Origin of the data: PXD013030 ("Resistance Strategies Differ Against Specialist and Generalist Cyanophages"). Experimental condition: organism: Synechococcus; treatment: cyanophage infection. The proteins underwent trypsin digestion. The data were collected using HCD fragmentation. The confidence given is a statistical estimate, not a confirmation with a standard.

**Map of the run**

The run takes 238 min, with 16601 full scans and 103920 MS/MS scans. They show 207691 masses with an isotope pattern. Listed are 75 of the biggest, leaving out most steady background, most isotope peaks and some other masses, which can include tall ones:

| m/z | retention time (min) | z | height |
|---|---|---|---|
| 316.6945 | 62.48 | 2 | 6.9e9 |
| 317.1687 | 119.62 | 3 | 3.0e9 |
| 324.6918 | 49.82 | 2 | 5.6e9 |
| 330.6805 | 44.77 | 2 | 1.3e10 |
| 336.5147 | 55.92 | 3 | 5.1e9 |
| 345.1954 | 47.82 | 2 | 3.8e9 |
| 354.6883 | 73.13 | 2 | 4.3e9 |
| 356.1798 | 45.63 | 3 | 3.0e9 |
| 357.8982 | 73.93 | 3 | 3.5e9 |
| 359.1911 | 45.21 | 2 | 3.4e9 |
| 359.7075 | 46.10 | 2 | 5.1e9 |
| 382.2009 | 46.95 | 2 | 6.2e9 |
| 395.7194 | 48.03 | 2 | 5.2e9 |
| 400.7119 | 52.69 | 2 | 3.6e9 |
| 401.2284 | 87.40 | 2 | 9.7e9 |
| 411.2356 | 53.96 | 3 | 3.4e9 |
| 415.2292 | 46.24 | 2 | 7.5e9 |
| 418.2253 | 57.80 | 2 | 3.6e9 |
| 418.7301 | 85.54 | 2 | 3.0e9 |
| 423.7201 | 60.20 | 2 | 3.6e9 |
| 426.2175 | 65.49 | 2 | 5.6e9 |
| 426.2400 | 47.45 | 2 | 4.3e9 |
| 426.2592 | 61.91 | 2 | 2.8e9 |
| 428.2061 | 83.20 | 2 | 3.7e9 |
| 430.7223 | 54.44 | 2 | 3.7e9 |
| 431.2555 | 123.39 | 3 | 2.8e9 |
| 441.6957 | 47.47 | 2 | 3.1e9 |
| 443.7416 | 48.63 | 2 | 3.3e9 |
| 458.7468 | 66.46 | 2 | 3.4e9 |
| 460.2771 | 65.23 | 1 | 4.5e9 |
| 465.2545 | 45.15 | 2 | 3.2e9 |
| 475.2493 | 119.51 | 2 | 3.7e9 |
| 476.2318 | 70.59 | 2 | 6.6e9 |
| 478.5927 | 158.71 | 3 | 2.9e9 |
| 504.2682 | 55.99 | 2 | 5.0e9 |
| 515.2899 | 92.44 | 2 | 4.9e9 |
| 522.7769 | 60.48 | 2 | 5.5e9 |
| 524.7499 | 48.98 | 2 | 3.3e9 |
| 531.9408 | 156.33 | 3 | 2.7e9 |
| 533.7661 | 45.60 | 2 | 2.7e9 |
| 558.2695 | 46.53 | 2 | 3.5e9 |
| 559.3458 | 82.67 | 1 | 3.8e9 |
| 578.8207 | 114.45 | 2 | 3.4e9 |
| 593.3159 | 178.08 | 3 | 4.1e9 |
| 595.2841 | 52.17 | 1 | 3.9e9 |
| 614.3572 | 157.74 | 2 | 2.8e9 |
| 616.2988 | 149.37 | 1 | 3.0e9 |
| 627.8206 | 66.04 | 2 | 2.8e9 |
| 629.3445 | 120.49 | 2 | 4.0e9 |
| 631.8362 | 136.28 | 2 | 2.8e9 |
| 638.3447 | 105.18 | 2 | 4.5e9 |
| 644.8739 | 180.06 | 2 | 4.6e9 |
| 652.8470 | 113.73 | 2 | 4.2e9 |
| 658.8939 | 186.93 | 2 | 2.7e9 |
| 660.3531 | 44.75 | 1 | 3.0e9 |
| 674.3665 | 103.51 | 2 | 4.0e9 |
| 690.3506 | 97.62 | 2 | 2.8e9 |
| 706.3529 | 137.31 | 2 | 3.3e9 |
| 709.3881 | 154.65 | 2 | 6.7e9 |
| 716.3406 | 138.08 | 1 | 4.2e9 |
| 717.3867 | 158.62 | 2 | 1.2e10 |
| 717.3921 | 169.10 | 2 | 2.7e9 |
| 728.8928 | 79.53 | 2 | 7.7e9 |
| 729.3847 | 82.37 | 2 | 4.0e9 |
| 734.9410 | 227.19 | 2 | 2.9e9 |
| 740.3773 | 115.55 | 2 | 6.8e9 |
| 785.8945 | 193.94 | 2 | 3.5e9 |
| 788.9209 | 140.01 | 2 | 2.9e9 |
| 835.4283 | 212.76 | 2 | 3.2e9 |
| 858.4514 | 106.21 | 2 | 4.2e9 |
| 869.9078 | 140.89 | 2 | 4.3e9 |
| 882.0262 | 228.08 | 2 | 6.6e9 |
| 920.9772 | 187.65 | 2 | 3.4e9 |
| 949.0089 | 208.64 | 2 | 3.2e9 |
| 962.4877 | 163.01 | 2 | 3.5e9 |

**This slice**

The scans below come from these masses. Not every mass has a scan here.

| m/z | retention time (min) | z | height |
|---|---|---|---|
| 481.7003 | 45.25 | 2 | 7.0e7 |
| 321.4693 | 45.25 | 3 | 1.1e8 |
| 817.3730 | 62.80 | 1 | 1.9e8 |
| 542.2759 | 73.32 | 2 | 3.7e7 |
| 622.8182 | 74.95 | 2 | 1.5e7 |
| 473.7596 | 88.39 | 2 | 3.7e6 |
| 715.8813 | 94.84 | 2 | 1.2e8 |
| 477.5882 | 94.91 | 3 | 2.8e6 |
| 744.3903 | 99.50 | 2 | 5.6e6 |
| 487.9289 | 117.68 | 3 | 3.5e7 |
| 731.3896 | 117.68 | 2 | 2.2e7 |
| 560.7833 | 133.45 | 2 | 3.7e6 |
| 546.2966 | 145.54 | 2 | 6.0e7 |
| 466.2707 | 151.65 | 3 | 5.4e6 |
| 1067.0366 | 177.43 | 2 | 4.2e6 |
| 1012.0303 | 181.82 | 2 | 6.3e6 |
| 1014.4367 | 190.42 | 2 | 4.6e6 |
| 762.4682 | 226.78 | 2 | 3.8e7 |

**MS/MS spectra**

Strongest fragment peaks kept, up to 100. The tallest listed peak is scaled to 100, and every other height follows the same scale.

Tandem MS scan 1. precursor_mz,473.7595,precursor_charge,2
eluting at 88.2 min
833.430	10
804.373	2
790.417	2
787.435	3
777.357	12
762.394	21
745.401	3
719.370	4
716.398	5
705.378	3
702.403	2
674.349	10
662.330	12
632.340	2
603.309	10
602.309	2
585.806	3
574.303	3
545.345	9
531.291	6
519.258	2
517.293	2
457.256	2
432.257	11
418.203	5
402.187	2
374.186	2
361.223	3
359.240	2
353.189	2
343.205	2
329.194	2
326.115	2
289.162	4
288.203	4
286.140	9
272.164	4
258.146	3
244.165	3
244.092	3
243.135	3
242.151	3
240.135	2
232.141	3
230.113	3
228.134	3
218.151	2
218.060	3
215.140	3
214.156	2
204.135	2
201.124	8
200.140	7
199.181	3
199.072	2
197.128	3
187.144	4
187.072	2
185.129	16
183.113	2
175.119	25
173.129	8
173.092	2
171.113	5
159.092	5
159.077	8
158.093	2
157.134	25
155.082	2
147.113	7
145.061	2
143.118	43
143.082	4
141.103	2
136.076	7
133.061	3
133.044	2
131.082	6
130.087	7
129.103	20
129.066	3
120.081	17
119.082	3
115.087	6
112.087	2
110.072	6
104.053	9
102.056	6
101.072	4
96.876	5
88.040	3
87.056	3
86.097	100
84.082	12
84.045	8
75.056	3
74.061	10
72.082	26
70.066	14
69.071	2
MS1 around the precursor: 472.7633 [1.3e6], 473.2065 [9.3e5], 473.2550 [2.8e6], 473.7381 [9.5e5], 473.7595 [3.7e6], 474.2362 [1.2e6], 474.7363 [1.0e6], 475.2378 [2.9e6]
Marked peaks:
| m/z | ion |
|---|---|
| 72.082 | immonium V |
| 86.097 | immonium L/I |
| 112.087 | immonium R-NH3 |
| 133.044 | immonium C(cam) |
| 157.134 | a2 |
| 158.093 | y1-NH3 |
| 175.119 | y1 |
| 185.129 | b2 |
| 214.156 | a3 |
| 240.135 | int. ASV-H2O |
| 242.151 | b3 |
| 258.146 | int. ASV |
| 343.205 | y3-H2O |
| 353.189 | y6^2 |
| 361.223 | y3 |
| 374.186 | a4 |
| 402.187 | b4 |
| 432.257 | y4 |
| 545.345 | y5 |
| 705.378 | y6 |
| 762.394 | y7 |
| 833.430 | y8 |
ID: LAGC[Carbamidomethyl]LASVR (0.99)

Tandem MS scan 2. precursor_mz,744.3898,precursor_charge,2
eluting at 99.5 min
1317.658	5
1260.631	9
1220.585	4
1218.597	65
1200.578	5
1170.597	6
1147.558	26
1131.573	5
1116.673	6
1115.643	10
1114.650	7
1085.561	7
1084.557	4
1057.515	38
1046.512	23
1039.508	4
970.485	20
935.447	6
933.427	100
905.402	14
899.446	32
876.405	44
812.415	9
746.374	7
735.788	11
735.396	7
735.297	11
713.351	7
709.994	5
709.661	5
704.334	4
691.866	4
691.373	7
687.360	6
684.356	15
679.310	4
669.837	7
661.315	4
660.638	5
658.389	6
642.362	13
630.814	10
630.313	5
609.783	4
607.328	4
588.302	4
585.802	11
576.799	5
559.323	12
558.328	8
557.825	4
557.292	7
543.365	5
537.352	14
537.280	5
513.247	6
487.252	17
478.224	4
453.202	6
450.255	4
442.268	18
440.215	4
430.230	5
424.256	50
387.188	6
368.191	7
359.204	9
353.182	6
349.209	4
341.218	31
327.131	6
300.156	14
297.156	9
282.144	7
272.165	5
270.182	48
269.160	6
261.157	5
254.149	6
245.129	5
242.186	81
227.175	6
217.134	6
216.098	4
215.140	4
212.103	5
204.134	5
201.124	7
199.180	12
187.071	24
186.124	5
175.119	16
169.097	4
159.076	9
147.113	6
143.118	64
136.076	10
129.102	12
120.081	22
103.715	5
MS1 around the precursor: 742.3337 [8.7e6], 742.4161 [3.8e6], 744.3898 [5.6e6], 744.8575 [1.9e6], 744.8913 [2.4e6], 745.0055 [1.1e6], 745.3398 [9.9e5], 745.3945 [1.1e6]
Marked peaks:
| m/z | ion |
|---|---|
| 143.118 | a1 |
| 169.097 | int. PA |
| 175.119 | y1 |
| 215.140 | int. TI |
| 242.186 | a2 |
| 270.182 | b2 |
| 341.218 | b3 |
| 424.256 | b4-H2O |
| 442.268 | b4 |
| 478.224 | y4 |
| 876.405 | y8 |
| 933.427 | y9 |
| 1046.512 | y10 |
| 1147.558 | y11 |
| 1200.578 | y12-H2O |
| 1218.597 | y12 |
| 1317.658 | y13 |
ID: [Carbamidomethyl]-IVATIGPATESSER (0.80)

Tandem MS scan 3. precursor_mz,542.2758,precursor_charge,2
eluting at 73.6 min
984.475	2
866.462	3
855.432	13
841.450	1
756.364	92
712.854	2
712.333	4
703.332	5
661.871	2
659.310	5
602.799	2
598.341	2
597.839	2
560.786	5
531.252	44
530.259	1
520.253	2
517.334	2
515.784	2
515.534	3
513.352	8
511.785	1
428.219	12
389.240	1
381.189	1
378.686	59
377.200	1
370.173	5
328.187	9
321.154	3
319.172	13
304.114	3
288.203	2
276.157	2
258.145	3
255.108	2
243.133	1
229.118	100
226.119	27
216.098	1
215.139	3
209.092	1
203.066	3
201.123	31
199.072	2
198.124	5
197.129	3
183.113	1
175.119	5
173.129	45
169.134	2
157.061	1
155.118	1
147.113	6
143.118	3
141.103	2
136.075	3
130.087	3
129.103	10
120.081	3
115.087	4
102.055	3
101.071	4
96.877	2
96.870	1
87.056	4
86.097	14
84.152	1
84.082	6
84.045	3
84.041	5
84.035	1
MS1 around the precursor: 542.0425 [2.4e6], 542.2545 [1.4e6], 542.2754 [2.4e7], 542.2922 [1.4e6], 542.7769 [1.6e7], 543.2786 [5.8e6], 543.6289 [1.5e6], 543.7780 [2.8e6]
Marked peaks:
| m/z | ion |
|---|---|
| 84.045 | immonium E-H2O |
| 101.071 | immonium Q |
| 102.055 | immonium E |
| 169.134 | int. VP-CO |
| 175.119 | y1 |
| 197.129 | int. VP |
| 198.124 | int. PQ-CO |
| 201.123 | a2 |
| 226.119 | int. PQ |
| 229.118 | b2 |
| 319.172 | y3 |
| 321.154 | y6-H2O^2 |
| 328.187 | b3 |
| 370.173 | y7-NH3^2 |
| 378.686 | y7^2 |
| 428.219 | y8^2 |
| 531.252 | y5 |
| 659.310 | y6 |
| 756.364 | y7 |
| 855.432 | y8 |
| 984.475 | y9 |
ID: VEVPQPDGSR (0.99)

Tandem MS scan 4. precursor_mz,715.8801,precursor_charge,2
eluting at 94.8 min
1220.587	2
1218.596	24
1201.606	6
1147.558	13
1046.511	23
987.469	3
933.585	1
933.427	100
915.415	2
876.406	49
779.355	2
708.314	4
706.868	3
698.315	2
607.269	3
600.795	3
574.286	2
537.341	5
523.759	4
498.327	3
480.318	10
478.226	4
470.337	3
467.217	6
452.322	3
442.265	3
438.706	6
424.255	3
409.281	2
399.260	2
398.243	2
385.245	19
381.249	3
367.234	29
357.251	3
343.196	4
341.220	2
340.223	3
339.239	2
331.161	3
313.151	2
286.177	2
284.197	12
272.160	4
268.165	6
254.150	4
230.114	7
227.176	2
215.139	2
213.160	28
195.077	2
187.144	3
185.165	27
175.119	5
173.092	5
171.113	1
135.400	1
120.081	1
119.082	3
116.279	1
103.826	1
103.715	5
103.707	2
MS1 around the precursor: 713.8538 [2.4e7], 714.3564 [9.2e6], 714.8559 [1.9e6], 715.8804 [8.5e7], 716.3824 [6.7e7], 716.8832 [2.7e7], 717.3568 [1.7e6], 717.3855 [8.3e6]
Marked peaks:
| m/z | ion |
|---|---|
| 171.113 | int. VA |
| 173.092 | int. AT |
| 175.119 | y1 |
| 185.165 | a2 |
| 187.144 | int. TI-CO |
| 213.160 | b2 |
| 215.139 | int. TI |
| 254.150 | int. VAT-H2O |
| 268.165 | int. IGP |
| 272.160 | int. VAT |
| 284.197 | b3 |
| 286.177 | int. ATI |
| 343.196 | int. ATIG |
| 357.251 | a4 |
| 367.234 | b4-H2O |
| 385.245 | b4 |
| 438.706 | y8^2 |
| 467.217 | y9^2 |
| 470.337 | a5 |
| 478.226 | y4 |
| 480.318 | b5-H2O |
| 498.327 | b5 |
| 523.759 | y10^2 |
| 537.341 | b6-H2O |
| 574.286 | y11^2 |
| 600.795 | y12-H2O^2 |
| 607.269 | y5 |
| 706.868 | precursor-H2O^2 |
| 708.314 | y6 |
| 779.355 | y7 |
| 876.406 | y8 |
| 915.415 | y9-H2O |
| 933.427 | y9 |
| 1046.511 | y10 |
| 1147.558 | y11 |
| 1218.596 | y12 |
ID: IVATIGPATESSER (0.99)

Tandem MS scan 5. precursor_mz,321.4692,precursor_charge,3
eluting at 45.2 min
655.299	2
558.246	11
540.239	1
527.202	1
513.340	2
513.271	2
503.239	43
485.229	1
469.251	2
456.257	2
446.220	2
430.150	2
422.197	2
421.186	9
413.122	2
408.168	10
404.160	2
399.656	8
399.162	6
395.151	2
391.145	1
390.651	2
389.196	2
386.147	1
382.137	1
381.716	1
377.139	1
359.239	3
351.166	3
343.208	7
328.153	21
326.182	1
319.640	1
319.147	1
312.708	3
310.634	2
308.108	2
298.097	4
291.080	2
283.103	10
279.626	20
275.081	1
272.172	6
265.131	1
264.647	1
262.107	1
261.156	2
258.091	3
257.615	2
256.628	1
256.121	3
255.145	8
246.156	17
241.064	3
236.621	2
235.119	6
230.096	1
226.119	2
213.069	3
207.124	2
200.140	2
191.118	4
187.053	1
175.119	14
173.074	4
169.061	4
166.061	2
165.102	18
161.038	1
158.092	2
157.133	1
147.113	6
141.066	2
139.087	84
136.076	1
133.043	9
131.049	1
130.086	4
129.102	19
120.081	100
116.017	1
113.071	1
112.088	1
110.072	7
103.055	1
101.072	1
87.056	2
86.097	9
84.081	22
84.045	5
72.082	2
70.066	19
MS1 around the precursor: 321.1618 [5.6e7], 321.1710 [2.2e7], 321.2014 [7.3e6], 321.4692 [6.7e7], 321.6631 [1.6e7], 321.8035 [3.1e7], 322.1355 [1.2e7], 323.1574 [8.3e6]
Marked peaks:
| m/z | ion |
|---|---|
| 70.066 | immonium P |
| 84.081 | immonium K-NH3 |
| 87.056 | immonium N |
| 110.072 | immonium H |
| 120.081 | immonium F |
| 129.102 | y1-H2O |
| 130.086 | y1-NH3 |
| 133.043 | immonium C(cam) |
| 147.113 | y1 |
| 261.156 | y2 |
| 279.626 | y4^2 |
| 308.108 | b2 |
| 319.640 | y5-NH3^2 |
| 328.153 | y5^2 |
| 395.151 | int. C[Carbamidomethyl]PH |
| 399.656 | y6-NH3^2 |
| 404.160 | y3-NH3 |
| 408.168 | y6^2 |
| 421.186 | y3 |
| 540.239 | y4-H2O |
| 558.246 | y4 |
| 655.299 | y5 |
ID: FC[Carbamidomethyl]PHC[Carbamidomethyl]NK (0.90)

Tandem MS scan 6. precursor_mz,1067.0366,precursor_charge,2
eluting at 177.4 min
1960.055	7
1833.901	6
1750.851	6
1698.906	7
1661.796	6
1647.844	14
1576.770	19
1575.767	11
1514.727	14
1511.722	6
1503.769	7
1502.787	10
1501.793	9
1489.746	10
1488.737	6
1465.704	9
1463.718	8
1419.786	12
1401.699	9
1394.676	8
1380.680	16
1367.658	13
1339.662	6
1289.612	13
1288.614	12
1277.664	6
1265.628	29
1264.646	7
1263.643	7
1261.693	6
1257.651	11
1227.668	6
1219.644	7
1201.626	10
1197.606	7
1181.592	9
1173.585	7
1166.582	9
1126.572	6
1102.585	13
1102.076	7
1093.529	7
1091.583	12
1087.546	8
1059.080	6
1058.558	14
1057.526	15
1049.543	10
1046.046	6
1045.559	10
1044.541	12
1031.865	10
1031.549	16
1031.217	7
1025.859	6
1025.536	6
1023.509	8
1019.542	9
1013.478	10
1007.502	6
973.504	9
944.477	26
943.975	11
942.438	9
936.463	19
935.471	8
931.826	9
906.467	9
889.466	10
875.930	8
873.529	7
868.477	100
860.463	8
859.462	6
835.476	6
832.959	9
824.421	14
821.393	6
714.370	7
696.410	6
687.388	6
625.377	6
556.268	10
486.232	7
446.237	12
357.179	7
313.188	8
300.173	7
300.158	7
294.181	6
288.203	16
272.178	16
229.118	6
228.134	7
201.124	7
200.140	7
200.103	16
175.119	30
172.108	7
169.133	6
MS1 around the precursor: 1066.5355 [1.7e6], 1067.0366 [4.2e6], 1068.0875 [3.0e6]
Marked peaks:
| m/z | ion |
|---|---|
| 175.119 | y1 |
| 272.178 | a2 |
| 300.173 | b2 |
| 486.232 | b4 |
| 824.421 | y17^2 |
| 906.467 | y10 |
| 1019.542 | y11 |
| 1102.585 | y12-CH4SO |
| 1166.582 | y12 |
| 1265.628 | y13 |
| 1380.680 | y14 |
| 1511.722 | b15-H2O |
| 1647.844 | y17 |
| 1833.901 | y19 |
ID: WIADPAVDVM[Oxidation]ITSGGTGLTGR (0.90)

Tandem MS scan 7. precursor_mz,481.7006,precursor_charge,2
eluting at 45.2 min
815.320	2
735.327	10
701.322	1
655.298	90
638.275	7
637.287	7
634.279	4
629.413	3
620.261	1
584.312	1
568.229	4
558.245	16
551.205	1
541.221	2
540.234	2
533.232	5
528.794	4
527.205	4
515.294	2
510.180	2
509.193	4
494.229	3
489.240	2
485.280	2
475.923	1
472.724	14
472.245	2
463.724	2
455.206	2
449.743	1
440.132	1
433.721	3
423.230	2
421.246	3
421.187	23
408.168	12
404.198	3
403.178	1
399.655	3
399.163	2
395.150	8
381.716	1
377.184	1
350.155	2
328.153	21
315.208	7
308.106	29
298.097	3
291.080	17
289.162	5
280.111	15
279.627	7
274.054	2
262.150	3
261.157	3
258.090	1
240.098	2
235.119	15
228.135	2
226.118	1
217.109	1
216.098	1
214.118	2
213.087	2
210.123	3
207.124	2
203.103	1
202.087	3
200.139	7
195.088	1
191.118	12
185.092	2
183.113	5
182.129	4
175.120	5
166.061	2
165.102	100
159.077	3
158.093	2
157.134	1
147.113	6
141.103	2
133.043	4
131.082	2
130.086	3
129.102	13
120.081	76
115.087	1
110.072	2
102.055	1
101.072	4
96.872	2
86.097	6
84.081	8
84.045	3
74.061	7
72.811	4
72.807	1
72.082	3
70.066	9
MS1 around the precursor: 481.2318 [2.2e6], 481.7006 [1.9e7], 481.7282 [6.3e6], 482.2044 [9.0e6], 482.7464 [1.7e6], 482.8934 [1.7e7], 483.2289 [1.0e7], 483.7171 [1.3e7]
The same neutral mass as scan 5, at another charge and at about the same time. Shared peaks include scan 5's y1, y2, y3, y4, y4^2, y5, y5^2 and y6^2.
Marked peaks:
| m/z | ion |
|---|---|
| 70.066 | immonium P |
| 84.081 | immonium K-NH3 |
| 110.072 | immonium H |
| 120.081 | immonium F |
| 129.102 | y1-H2O |
| 130.086 | y1-NH3 |
| 133.043 | immonium C(cam) |
| 147.113 | y1 |
| 207.124 | int. PH-CO |
| 235.119 | int. PH |
| 258.090 | int. C[Carbamidomethyl]P |
| 261.157 | y2 |
| 279.627 | y4^2 |
| 280.111 | a2 |
| 298.097 | int. HC[Carbamidomethyl] |
| 308.106 | b2 |
| 328.153 | y5^2 |
| 395.150 | int. C[Carbamidomethyl]PH |
| 399.655 | y6-NH3^2 |
| 403.178 | y3-H2O |
| 408.168 | y6^2 |
| 421.187 | y3 |
| 509.193 | int. PHC[Carbamidomethyl]N |
| 540.234 | y4-H2O |
| 541.221 | y4-NH3 |
| 558.245 | y4 |
| 638.275 | y5-NH3 |
| 655.298 | y5 |
ID: FC[Carbamidomethyl]PHC[Carbamidomethyl]NK (0.90)

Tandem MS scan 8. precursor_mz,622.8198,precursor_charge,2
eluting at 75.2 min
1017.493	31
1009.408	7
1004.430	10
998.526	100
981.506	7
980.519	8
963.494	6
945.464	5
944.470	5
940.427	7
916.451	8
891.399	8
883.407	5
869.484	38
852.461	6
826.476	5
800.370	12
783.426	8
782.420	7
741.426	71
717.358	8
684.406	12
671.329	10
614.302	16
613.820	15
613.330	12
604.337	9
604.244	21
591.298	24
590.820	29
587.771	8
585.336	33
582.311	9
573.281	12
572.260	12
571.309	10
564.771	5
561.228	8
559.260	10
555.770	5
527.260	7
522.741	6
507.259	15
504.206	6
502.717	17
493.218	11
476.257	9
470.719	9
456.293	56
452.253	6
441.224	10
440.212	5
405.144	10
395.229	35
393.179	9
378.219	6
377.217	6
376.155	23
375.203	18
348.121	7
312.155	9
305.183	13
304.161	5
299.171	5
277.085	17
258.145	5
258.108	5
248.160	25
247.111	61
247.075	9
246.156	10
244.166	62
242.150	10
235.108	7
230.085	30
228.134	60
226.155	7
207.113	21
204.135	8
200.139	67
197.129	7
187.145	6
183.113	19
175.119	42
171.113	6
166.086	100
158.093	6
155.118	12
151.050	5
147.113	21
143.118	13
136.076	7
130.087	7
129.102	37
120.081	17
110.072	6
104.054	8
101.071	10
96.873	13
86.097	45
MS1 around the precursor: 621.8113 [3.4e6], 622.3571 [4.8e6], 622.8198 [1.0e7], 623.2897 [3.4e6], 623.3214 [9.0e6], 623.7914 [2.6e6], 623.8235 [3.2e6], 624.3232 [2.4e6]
Marked peaks:
| m/z | ion |
|---|---|
| 86.097 | immonium L/I |
| 101.071 | immonium Q |
| 104.054 | immonium M |
| 158.093 | y1-NH3 |
| 175.119 | y1 |
| 183.113 | b2-CH4SO |
| 246.156 | y2 |
| 247.111 | b2 |
| 312.155 | b3-CH4SO |
| 376.155 | b3 |
| 405.144 | int. M[Oxidation]EQ |
| 440.212 | b4-CH4SO |
| 456.293 | y4 |
| 561.228 | b5 |
| 564.771 | y10-NH3^2 |
| 573.281 | y10^2 |
| 585.336 | y5 |
| 590.820 | precursor-CH4SO^2 |
| 614.302 | precursor-NH3^2 |
| 684.406 | y6 |
| 741.426 | y7 |
| 852.461 | y8-NH3 |
| 869.484 | y8 |
| 980.519 | y9-H2O |
| 981.506 | y9-NH3 |
| 998.526 | y9 |
ID: VM[Oxidation]EQGVEPIAR (0.99)

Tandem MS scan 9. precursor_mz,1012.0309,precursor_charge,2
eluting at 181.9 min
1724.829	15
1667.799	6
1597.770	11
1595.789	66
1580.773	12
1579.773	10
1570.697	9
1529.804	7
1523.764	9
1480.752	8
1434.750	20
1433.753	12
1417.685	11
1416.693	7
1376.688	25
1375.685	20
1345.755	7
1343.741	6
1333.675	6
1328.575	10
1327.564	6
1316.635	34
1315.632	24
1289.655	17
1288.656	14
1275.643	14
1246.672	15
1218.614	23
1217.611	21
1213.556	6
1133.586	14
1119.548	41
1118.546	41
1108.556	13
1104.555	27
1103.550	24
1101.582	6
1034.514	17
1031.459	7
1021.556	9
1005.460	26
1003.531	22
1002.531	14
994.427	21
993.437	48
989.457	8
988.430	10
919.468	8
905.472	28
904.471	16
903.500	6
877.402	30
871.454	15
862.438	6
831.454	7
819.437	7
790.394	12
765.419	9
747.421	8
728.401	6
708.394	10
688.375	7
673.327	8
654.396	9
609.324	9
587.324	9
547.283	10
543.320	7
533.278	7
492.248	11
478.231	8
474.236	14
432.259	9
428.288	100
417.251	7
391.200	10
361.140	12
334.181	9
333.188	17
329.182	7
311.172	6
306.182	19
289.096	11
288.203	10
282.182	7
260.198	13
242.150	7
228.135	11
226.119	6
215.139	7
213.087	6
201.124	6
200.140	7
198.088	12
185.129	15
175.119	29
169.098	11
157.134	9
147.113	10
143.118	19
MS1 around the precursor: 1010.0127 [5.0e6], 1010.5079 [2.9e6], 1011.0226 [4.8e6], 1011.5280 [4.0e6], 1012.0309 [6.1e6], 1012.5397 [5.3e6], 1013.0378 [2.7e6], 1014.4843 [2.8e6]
Marked peaks:
| m/z | ion |
|---|---|
| 147.113 | y1 |
| 260.198 | y2 |
| 282.182 | int. PAL |
| 428.288 | y4 |
| 543.320 | y5 |
| 654.396 | b6 |
| 905.472 | y16^2 |
| 1002.531 | b9 |
| 1003.531 | precursor-NH3^2 |
| 1108.556 | y10 |
| 1333.675 | b12 |
| 1480.752 | b13 |
| 1595.789 | b14 |
ID: RGEIVVFNSPYAFDPALK (0.90)

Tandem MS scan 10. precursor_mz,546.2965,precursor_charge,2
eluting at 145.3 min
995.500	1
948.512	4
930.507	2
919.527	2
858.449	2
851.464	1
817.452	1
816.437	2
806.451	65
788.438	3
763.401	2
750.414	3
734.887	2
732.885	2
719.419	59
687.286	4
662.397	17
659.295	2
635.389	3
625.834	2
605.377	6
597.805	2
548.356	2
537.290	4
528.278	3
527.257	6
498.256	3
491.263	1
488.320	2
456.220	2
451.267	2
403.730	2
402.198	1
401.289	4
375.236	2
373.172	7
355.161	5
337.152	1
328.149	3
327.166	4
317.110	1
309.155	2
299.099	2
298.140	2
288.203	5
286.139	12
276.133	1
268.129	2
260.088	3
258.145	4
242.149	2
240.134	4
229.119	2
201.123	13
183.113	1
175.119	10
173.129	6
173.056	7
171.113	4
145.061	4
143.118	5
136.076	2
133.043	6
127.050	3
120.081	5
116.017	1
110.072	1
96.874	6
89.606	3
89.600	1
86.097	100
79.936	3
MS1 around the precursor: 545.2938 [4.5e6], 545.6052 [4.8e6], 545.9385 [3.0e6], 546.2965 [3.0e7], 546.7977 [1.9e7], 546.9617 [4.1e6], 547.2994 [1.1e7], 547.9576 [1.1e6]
Marked peaks:
| m/z | ion |
|---|---|
| 86.097 | immonium L/I |
| 120.081 | immonium F |
| 145.061 | a2 |
| 173.056 | b2 |
| 173.129 | int. LS-CO |
| 175.119 | y1 |
| 183.113 | int. LS-H2O |
| 201.123 | int. LS |
| 229.119 | int. DL |
| 258.145 | a3 |
| 268.129 | b3-H2O |
| 286.139 | b3 |
| 288.203 | y2 |
| 355.161 | b4-H2O |
| 373.172 | b4 |
| 401.289 | y3 |
| 403.730 | y8^2 |
| 451.267 | y9-H2O^2 |
| 537.290 | precursor-H2O^2 |
| 548.356 | y4 |
| 605.377 | y5 |
| 662.397 | y6 |
| 719.419 | y7 |
| 788.438 | y8-H2O |
| 806.451 | y8 |
| 919.527 | y9 |
ID: GDLSGGGFLIR (0.99)

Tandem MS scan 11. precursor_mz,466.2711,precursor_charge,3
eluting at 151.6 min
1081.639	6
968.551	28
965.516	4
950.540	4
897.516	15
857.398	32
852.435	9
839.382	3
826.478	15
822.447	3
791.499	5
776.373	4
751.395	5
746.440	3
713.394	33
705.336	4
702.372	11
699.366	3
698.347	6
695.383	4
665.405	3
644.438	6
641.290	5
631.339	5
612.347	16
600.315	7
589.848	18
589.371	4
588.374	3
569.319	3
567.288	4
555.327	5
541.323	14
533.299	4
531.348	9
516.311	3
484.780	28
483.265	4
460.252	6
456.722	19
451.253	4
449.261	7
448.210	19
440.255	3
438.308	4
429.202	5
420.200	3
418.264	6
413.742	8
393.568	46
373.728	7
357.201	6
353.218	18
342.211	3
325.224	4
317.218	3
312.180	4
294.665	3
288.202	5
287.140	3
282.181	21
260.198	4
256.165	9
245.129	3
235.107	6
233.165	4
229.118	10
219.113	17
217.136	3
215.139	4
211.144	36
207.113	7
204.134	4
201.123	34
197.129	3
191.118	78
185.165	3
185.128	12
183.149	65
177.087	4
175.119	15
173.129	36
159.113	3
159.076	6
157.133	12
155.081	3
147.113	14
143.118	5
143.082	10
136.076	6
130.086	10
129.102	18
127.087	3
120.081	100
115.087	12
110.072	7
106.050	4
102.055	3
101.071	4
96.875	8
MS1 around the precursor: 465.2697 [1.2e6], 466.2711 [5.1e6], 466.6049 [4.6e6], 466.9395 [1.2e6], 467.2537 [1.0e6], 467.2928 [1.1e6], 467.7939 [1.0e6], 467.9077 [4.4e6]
Marked peaks:
| m/z | ion |
|---|---|
| 110.072 | immonium H |
| 115.087 | int. AA-CO |
| 120.081 | immonium F |
| 129.102 | y1-H2O |
| 130.086 | y1-NH3 |
| 143.082 | int. AA |
| 147.113 | y1 |
| 157.133 | int. LA-CO |
| 159.076 | int. TG |
| 183.149 | int. PL-CO |
| 185.128 | int. LA |
| 191.118 | a2 |
| 197.129 | int. IT-H2O |
| 201.123 | y4-NH3^2 |
| 211.144 | int. PL |
| 215.139 | int. IT |
| 217.136 | int. FP-CO |
| 219.113 | b2 |
| 245.129 | int. FP |
| 256.165 | int. LAA |
| 260.198 | y2 |
| 282.181 | int. PLA |
| 353.218 | int. PLAA |
| 357.201 | y7^2 |
| 393.568 | y12^3 |
| 413.742 | y8^2 |
| 418.264 | y4 |
| 440.255 | y9-H2O^2 |
| 449.261 | y9^2 |
| 484.780 | y10^2 |
| 541.323 | y11^2 |
| 555.327 | y5 |
| 589.848 | y12^2 |
| 612.347 | y6 |
| 695.383 | y7-H2O |
| 713.394 | y7 |
| 826.478 | y8 |
| 897.516 | y9 |
| 950.540 | y10-H2O |
| 968.551 | y10 |
| 1081.639 | y11 |
ID: AFPLAAITGHGTLK (0.99)

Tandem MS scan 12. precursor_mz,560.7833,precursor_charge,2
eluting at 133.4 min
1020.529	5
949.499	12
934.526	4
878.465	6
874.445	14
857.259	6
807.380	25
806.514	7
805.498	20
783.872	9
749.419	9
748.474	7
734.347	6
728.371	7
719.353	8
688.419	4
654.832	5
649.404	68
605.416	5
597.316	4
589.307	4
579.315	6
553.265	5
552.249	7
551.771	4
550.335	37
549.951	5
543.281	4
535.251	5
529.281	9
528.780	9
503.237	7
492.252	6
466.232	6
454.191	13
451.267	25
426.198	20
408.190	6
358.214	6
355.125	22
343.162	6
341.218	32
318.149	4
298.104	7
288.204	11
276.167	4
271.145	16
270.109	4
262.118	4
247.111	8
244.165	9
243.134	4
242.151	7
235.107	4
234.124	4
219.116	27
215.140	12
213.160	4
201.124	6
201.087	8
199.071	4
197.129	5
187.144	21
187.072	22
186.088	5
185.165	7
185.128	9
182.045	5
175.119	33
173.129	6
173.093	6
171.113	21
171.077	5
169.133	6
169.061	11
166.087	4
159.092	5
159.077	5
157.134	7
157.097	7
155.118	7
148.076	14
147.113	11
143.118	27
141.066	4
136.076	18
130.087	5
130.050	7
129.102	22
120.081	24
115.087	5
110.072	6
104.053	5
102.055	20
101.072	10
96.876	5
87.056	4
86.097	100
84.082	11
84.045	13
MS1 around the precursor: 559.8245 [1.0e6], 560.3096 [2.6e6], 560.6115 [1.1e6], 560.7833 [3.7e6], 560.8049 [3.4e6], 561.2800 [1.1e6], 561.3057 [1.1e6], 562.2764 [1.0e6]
Marked peaks:
| m/z | ion |
|---|---|
| 84.045 | immonium E-H2O |
| 84.082 | immonium K-NH3 |
| 102.055 | immonium E |
| 104.053 | immonium M |
| 120.081 | immonium F |
| 129.102 | y1-H2O |
| 130.087 | y1-NH3 |
| 147.113 | y1 |
| 159.092 | immonium W |
| 219.116 | a2 |
| 244.165 | y2 |
| 247.111 | b2 |
| 318.149 | b3 |
| 341.218 | y3 |
| 528.780 | precursor-CH4SO^2 |
| 529.281 | precursor-CH4SO^2 iso1 |
| 551.771 | precursor-H2O^2 |
| 874.445 | y7 |
ID: M[Oxidation]VAEWFPPK (0.90)
Further peaks fit a co-eluting peptide: EGEGVVVYLR, charge 2, m/z 560.81; its peaks: y1 175.119, b2 187.072, y2 288.204, y3 451.267, y4 550.335, y5 649.404, y6 748.474, y7 805.498

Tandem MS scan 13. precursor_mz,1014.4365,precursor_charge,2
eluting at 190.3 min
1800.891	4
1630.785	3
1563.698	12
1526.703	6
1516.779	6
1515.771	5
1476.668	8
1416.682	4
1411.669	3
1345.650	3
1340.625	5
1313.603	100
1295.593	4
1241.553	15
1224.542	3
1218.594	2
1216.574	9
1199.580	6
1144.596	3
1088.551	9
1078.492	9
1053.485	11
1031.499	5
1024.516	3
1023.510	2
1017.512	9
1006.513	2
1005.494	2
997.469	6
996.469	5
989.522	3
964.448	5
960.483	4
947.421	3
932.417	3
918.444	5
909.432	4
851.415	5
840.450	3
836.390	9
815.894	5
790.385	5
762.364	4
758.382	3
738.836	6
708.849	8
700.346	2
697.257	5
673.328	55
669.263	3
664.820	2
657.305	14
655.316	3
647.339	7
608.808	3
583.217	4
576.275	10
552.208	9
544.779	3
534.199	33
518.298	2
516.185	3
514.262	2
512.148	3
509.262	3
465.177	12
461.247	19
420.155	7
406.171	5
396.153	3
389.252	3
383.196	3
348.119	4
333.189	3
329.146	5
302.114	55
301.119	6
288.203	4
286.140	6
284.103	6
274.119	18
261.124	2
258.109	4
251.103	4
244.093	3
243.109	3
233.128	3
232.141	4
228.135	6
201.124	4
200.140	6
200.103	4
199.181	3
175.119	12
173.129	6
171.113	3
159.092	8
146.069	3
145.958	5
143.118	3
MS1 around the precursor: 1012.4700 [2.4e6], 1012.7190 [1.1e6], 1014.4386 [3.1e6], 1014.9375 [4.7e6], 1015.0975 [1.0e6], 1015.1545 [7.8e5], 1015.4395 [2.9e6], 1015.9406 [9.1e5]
Marked peaks:
| m/z | ion |
|---|---|
| 159.092 | immonium W |
| 175.119 | y1 |
| 233.128 | int. YP-CO |
| 251.103 | int. YS |
| 261.124 | int. YP |
| 274.119 | a2 |
| 284.103 | b2-H2O |
| 288.203 | y2 |
| 302.114 | b2 |
| 389.252 | y3 |
| 465.177 | b3 |
| 518.298 | y4 |
| 534.199 | b4-H2O |
| 552.208 | b4 |
| 647.339 | y5 |
| 657.305 | y11^2 |
| 697.257 | b5-H2O |
| 738.836 | y12^2 |
| 762.364 | y6 |
| 909.432 | y7 |
| 996.469 | y8 |
| 997.469 | y8 iso1 |
| 1053.485 | y9 |
| 1295.593 | y11-H2O |
| 1313.603 | y11 |
| 1476.668 | y12 |
| 1563.698 | y13 |
ID: DWYSYPYGSFDEETIR (0.99)

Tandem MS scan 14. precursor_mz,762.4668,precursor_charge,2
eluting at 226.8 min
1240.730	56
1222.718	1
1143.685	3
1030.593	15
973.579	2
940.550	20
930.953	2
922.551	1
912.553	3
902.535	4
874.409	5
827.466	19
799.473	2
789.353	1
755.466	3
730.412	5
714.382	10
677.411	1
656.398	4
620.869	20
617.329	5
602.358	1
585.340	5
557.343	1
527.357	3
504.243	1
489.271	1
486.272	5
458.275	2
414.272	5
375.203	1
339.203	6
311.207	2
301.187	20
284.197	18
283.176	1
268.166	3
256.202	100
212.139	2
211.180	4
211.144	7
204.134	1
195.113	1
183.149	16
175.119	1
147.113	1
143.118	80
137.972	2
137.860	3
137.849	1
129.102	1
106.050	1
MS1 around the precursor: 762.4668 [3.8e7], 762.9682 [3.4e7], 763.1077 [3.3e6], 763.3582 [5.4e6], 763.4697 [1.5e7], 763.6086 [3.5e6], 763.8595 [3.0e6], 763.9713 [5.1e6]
Marked peaks:
| m/z | ion |
|---|---|
| 129.102 | y1-H2O |
| 143.118 | a1 |
| 147.113 | y1 |
| 183.149 | int. IP-CO |
| 204.134 | y2 |
| 211.144 | int. IP |
| 256.202 | a2 |
| 268.166 | int. PIG |
| 283.176 | y3-H2O |
| 284.197 | b2 |
| 301.187 | y3 |
| 339.203 | int. PIGA |
| 375.203 | int. GAFV |
| 414.272 | y4 |
| 486.272 | int. PIGAF |
| 489.271 | int. FVEI |
| 527.357 | y5 |
| 585.340 | int. PIGAFV |
| 620.869 | y12^2 |
| 656.398 | y6 |
| 677.411 | y13^2 |
| 755.466 | y7 |
| 902.535 | y8 |
| 973.579 | y9 |
| 1030.593 | y10 |
| 1143.685 | y11 |
| 1222.718 | y12-H2O |
| 1240.730 | y12 |
ID: [Carbamidomethyl]-IIPIGAFVEILPGK (0.80)

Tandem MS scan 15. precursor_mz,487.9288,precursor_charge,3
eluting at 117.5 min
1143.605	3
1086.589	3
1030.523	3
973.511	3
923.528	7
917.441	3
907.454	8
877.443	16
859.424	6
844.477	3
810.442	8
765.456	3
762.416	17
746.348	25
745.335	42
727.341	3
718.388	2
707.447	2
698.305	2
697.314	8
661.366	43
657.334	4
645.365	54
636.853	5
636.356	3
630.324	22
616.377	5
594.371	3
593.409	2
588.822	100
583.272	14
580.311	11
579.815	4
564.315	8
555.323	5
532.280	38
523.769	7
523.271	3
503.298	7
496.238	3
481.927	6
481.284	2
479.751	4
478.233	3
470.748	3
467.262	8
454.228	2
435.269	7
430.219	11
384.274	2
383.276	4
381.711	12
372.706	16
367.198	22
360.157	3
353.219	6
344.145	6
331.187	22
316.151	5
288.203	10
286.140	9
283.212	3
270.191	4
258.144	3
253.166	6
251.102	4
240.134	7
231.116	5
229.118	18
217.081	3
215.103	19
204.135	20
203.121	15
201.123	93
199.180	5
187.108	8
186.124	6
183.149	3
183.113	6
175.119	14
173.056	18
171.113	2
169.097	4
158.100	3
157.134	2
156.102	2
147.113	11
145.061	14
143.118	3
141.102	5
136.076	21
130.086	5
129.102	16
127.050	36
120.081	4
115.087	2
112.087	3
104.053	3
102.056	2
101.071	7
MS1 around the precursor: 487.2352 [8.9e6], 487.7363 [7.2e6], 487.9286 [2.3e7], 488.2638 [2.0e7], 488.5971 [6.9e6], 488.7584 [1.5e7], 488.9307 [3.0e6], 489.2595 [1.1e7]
Marked peaks:
| m/z | ion |
|---|---|
| 102.056 | immonium E |
| 112.087 | immonium R-NH3 |
| 129.102 | y1-H2O |
| 130.086 | y1-NH3 |
| 136.076 | immonium Y |
| 145.061 | a2 |
| 147.113 | y1 |
| 173.056 | b2 |
| 186.124 | y2-H2O |
| 187.108 | y2-NH3 |
| 204.135 | y2 |
| 258.144 | a3 |
| 286.140 | b3 |
| 367.198 | y3 |
| 383.276 | int. LLR |
| 454.228 | y8^2 |
| 478.233 | y4-H2O |
| 481.927 | precursor-H2O^3 |
| 496.238 | y4 |
| 523.271 | y9-H2O^2 |
| 523.769 | y9-NH3^2 |
| 532.280 | y9^2 |
| 555.323 | b5 |
| 579.815 | y10-H2O^2 |
| 580.311 | y10-NH3^2 |
| 583.272 | y5 |
| 588.822 | y10^2 |
| 636.356 | y11-H2O^2 |
| 636.853 | y11-NH3^2 |
| 645.365 | y11^2 |
| 697.314 | y6 |
| 765.456 | b7 |
| 907.454 | y8 |
ID: GDLLRPLNSEYGK (0.99)

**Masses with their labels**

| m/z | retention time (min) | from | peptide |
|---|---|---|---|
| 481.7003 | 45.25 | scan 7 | FC[Carbamidomethyl]PHC[Carbamidomethyl]NK |
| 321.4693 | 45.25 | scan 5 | FC[Carbamidomethyl]PHC[Carbamidomethyl]NK |
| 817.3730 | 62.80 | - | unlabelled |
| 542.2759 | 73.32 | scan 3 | VEVPQPDGSR |
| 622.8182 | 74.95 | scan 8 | VM[Oxidation]EQGVEPIAR |
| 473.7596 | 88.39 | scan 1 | LAGC[Carbamidomethyl]LASVR |
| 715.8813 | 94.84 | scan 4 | IVATIGPATESSER |
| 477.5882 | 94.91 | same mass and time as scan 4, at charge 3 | IVATIGPATESSER |
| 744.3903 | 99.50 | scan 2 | [Carbamidomethyl]-IVATIGPATESSER (uncertain) |
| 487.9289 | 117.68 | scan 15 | GDLLRPLNSEYGK |
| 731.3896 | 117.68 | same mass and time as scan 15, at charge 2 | GDLLRPLNSEYGK |
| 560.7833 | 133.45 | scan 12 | M[Oxidation]VAEWFPPK |
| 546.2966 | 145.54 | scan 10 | GDLSGGGFLIR |
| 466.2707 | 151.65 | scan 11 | AFPLAAITGHGTLK |
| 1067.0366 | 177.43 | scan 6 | WIADPAVDVM[Oxidation]ITSGGTGLTGR |
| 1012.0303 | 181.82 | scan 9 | RGEIVVFNSPYAFDPALK |
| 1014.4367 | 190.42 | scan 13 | DWYSYPYGSFDEETIR |
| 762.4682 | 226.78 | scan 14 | [Carbamidomethyl]-IIPIGAFVEILPGK (uncertain) |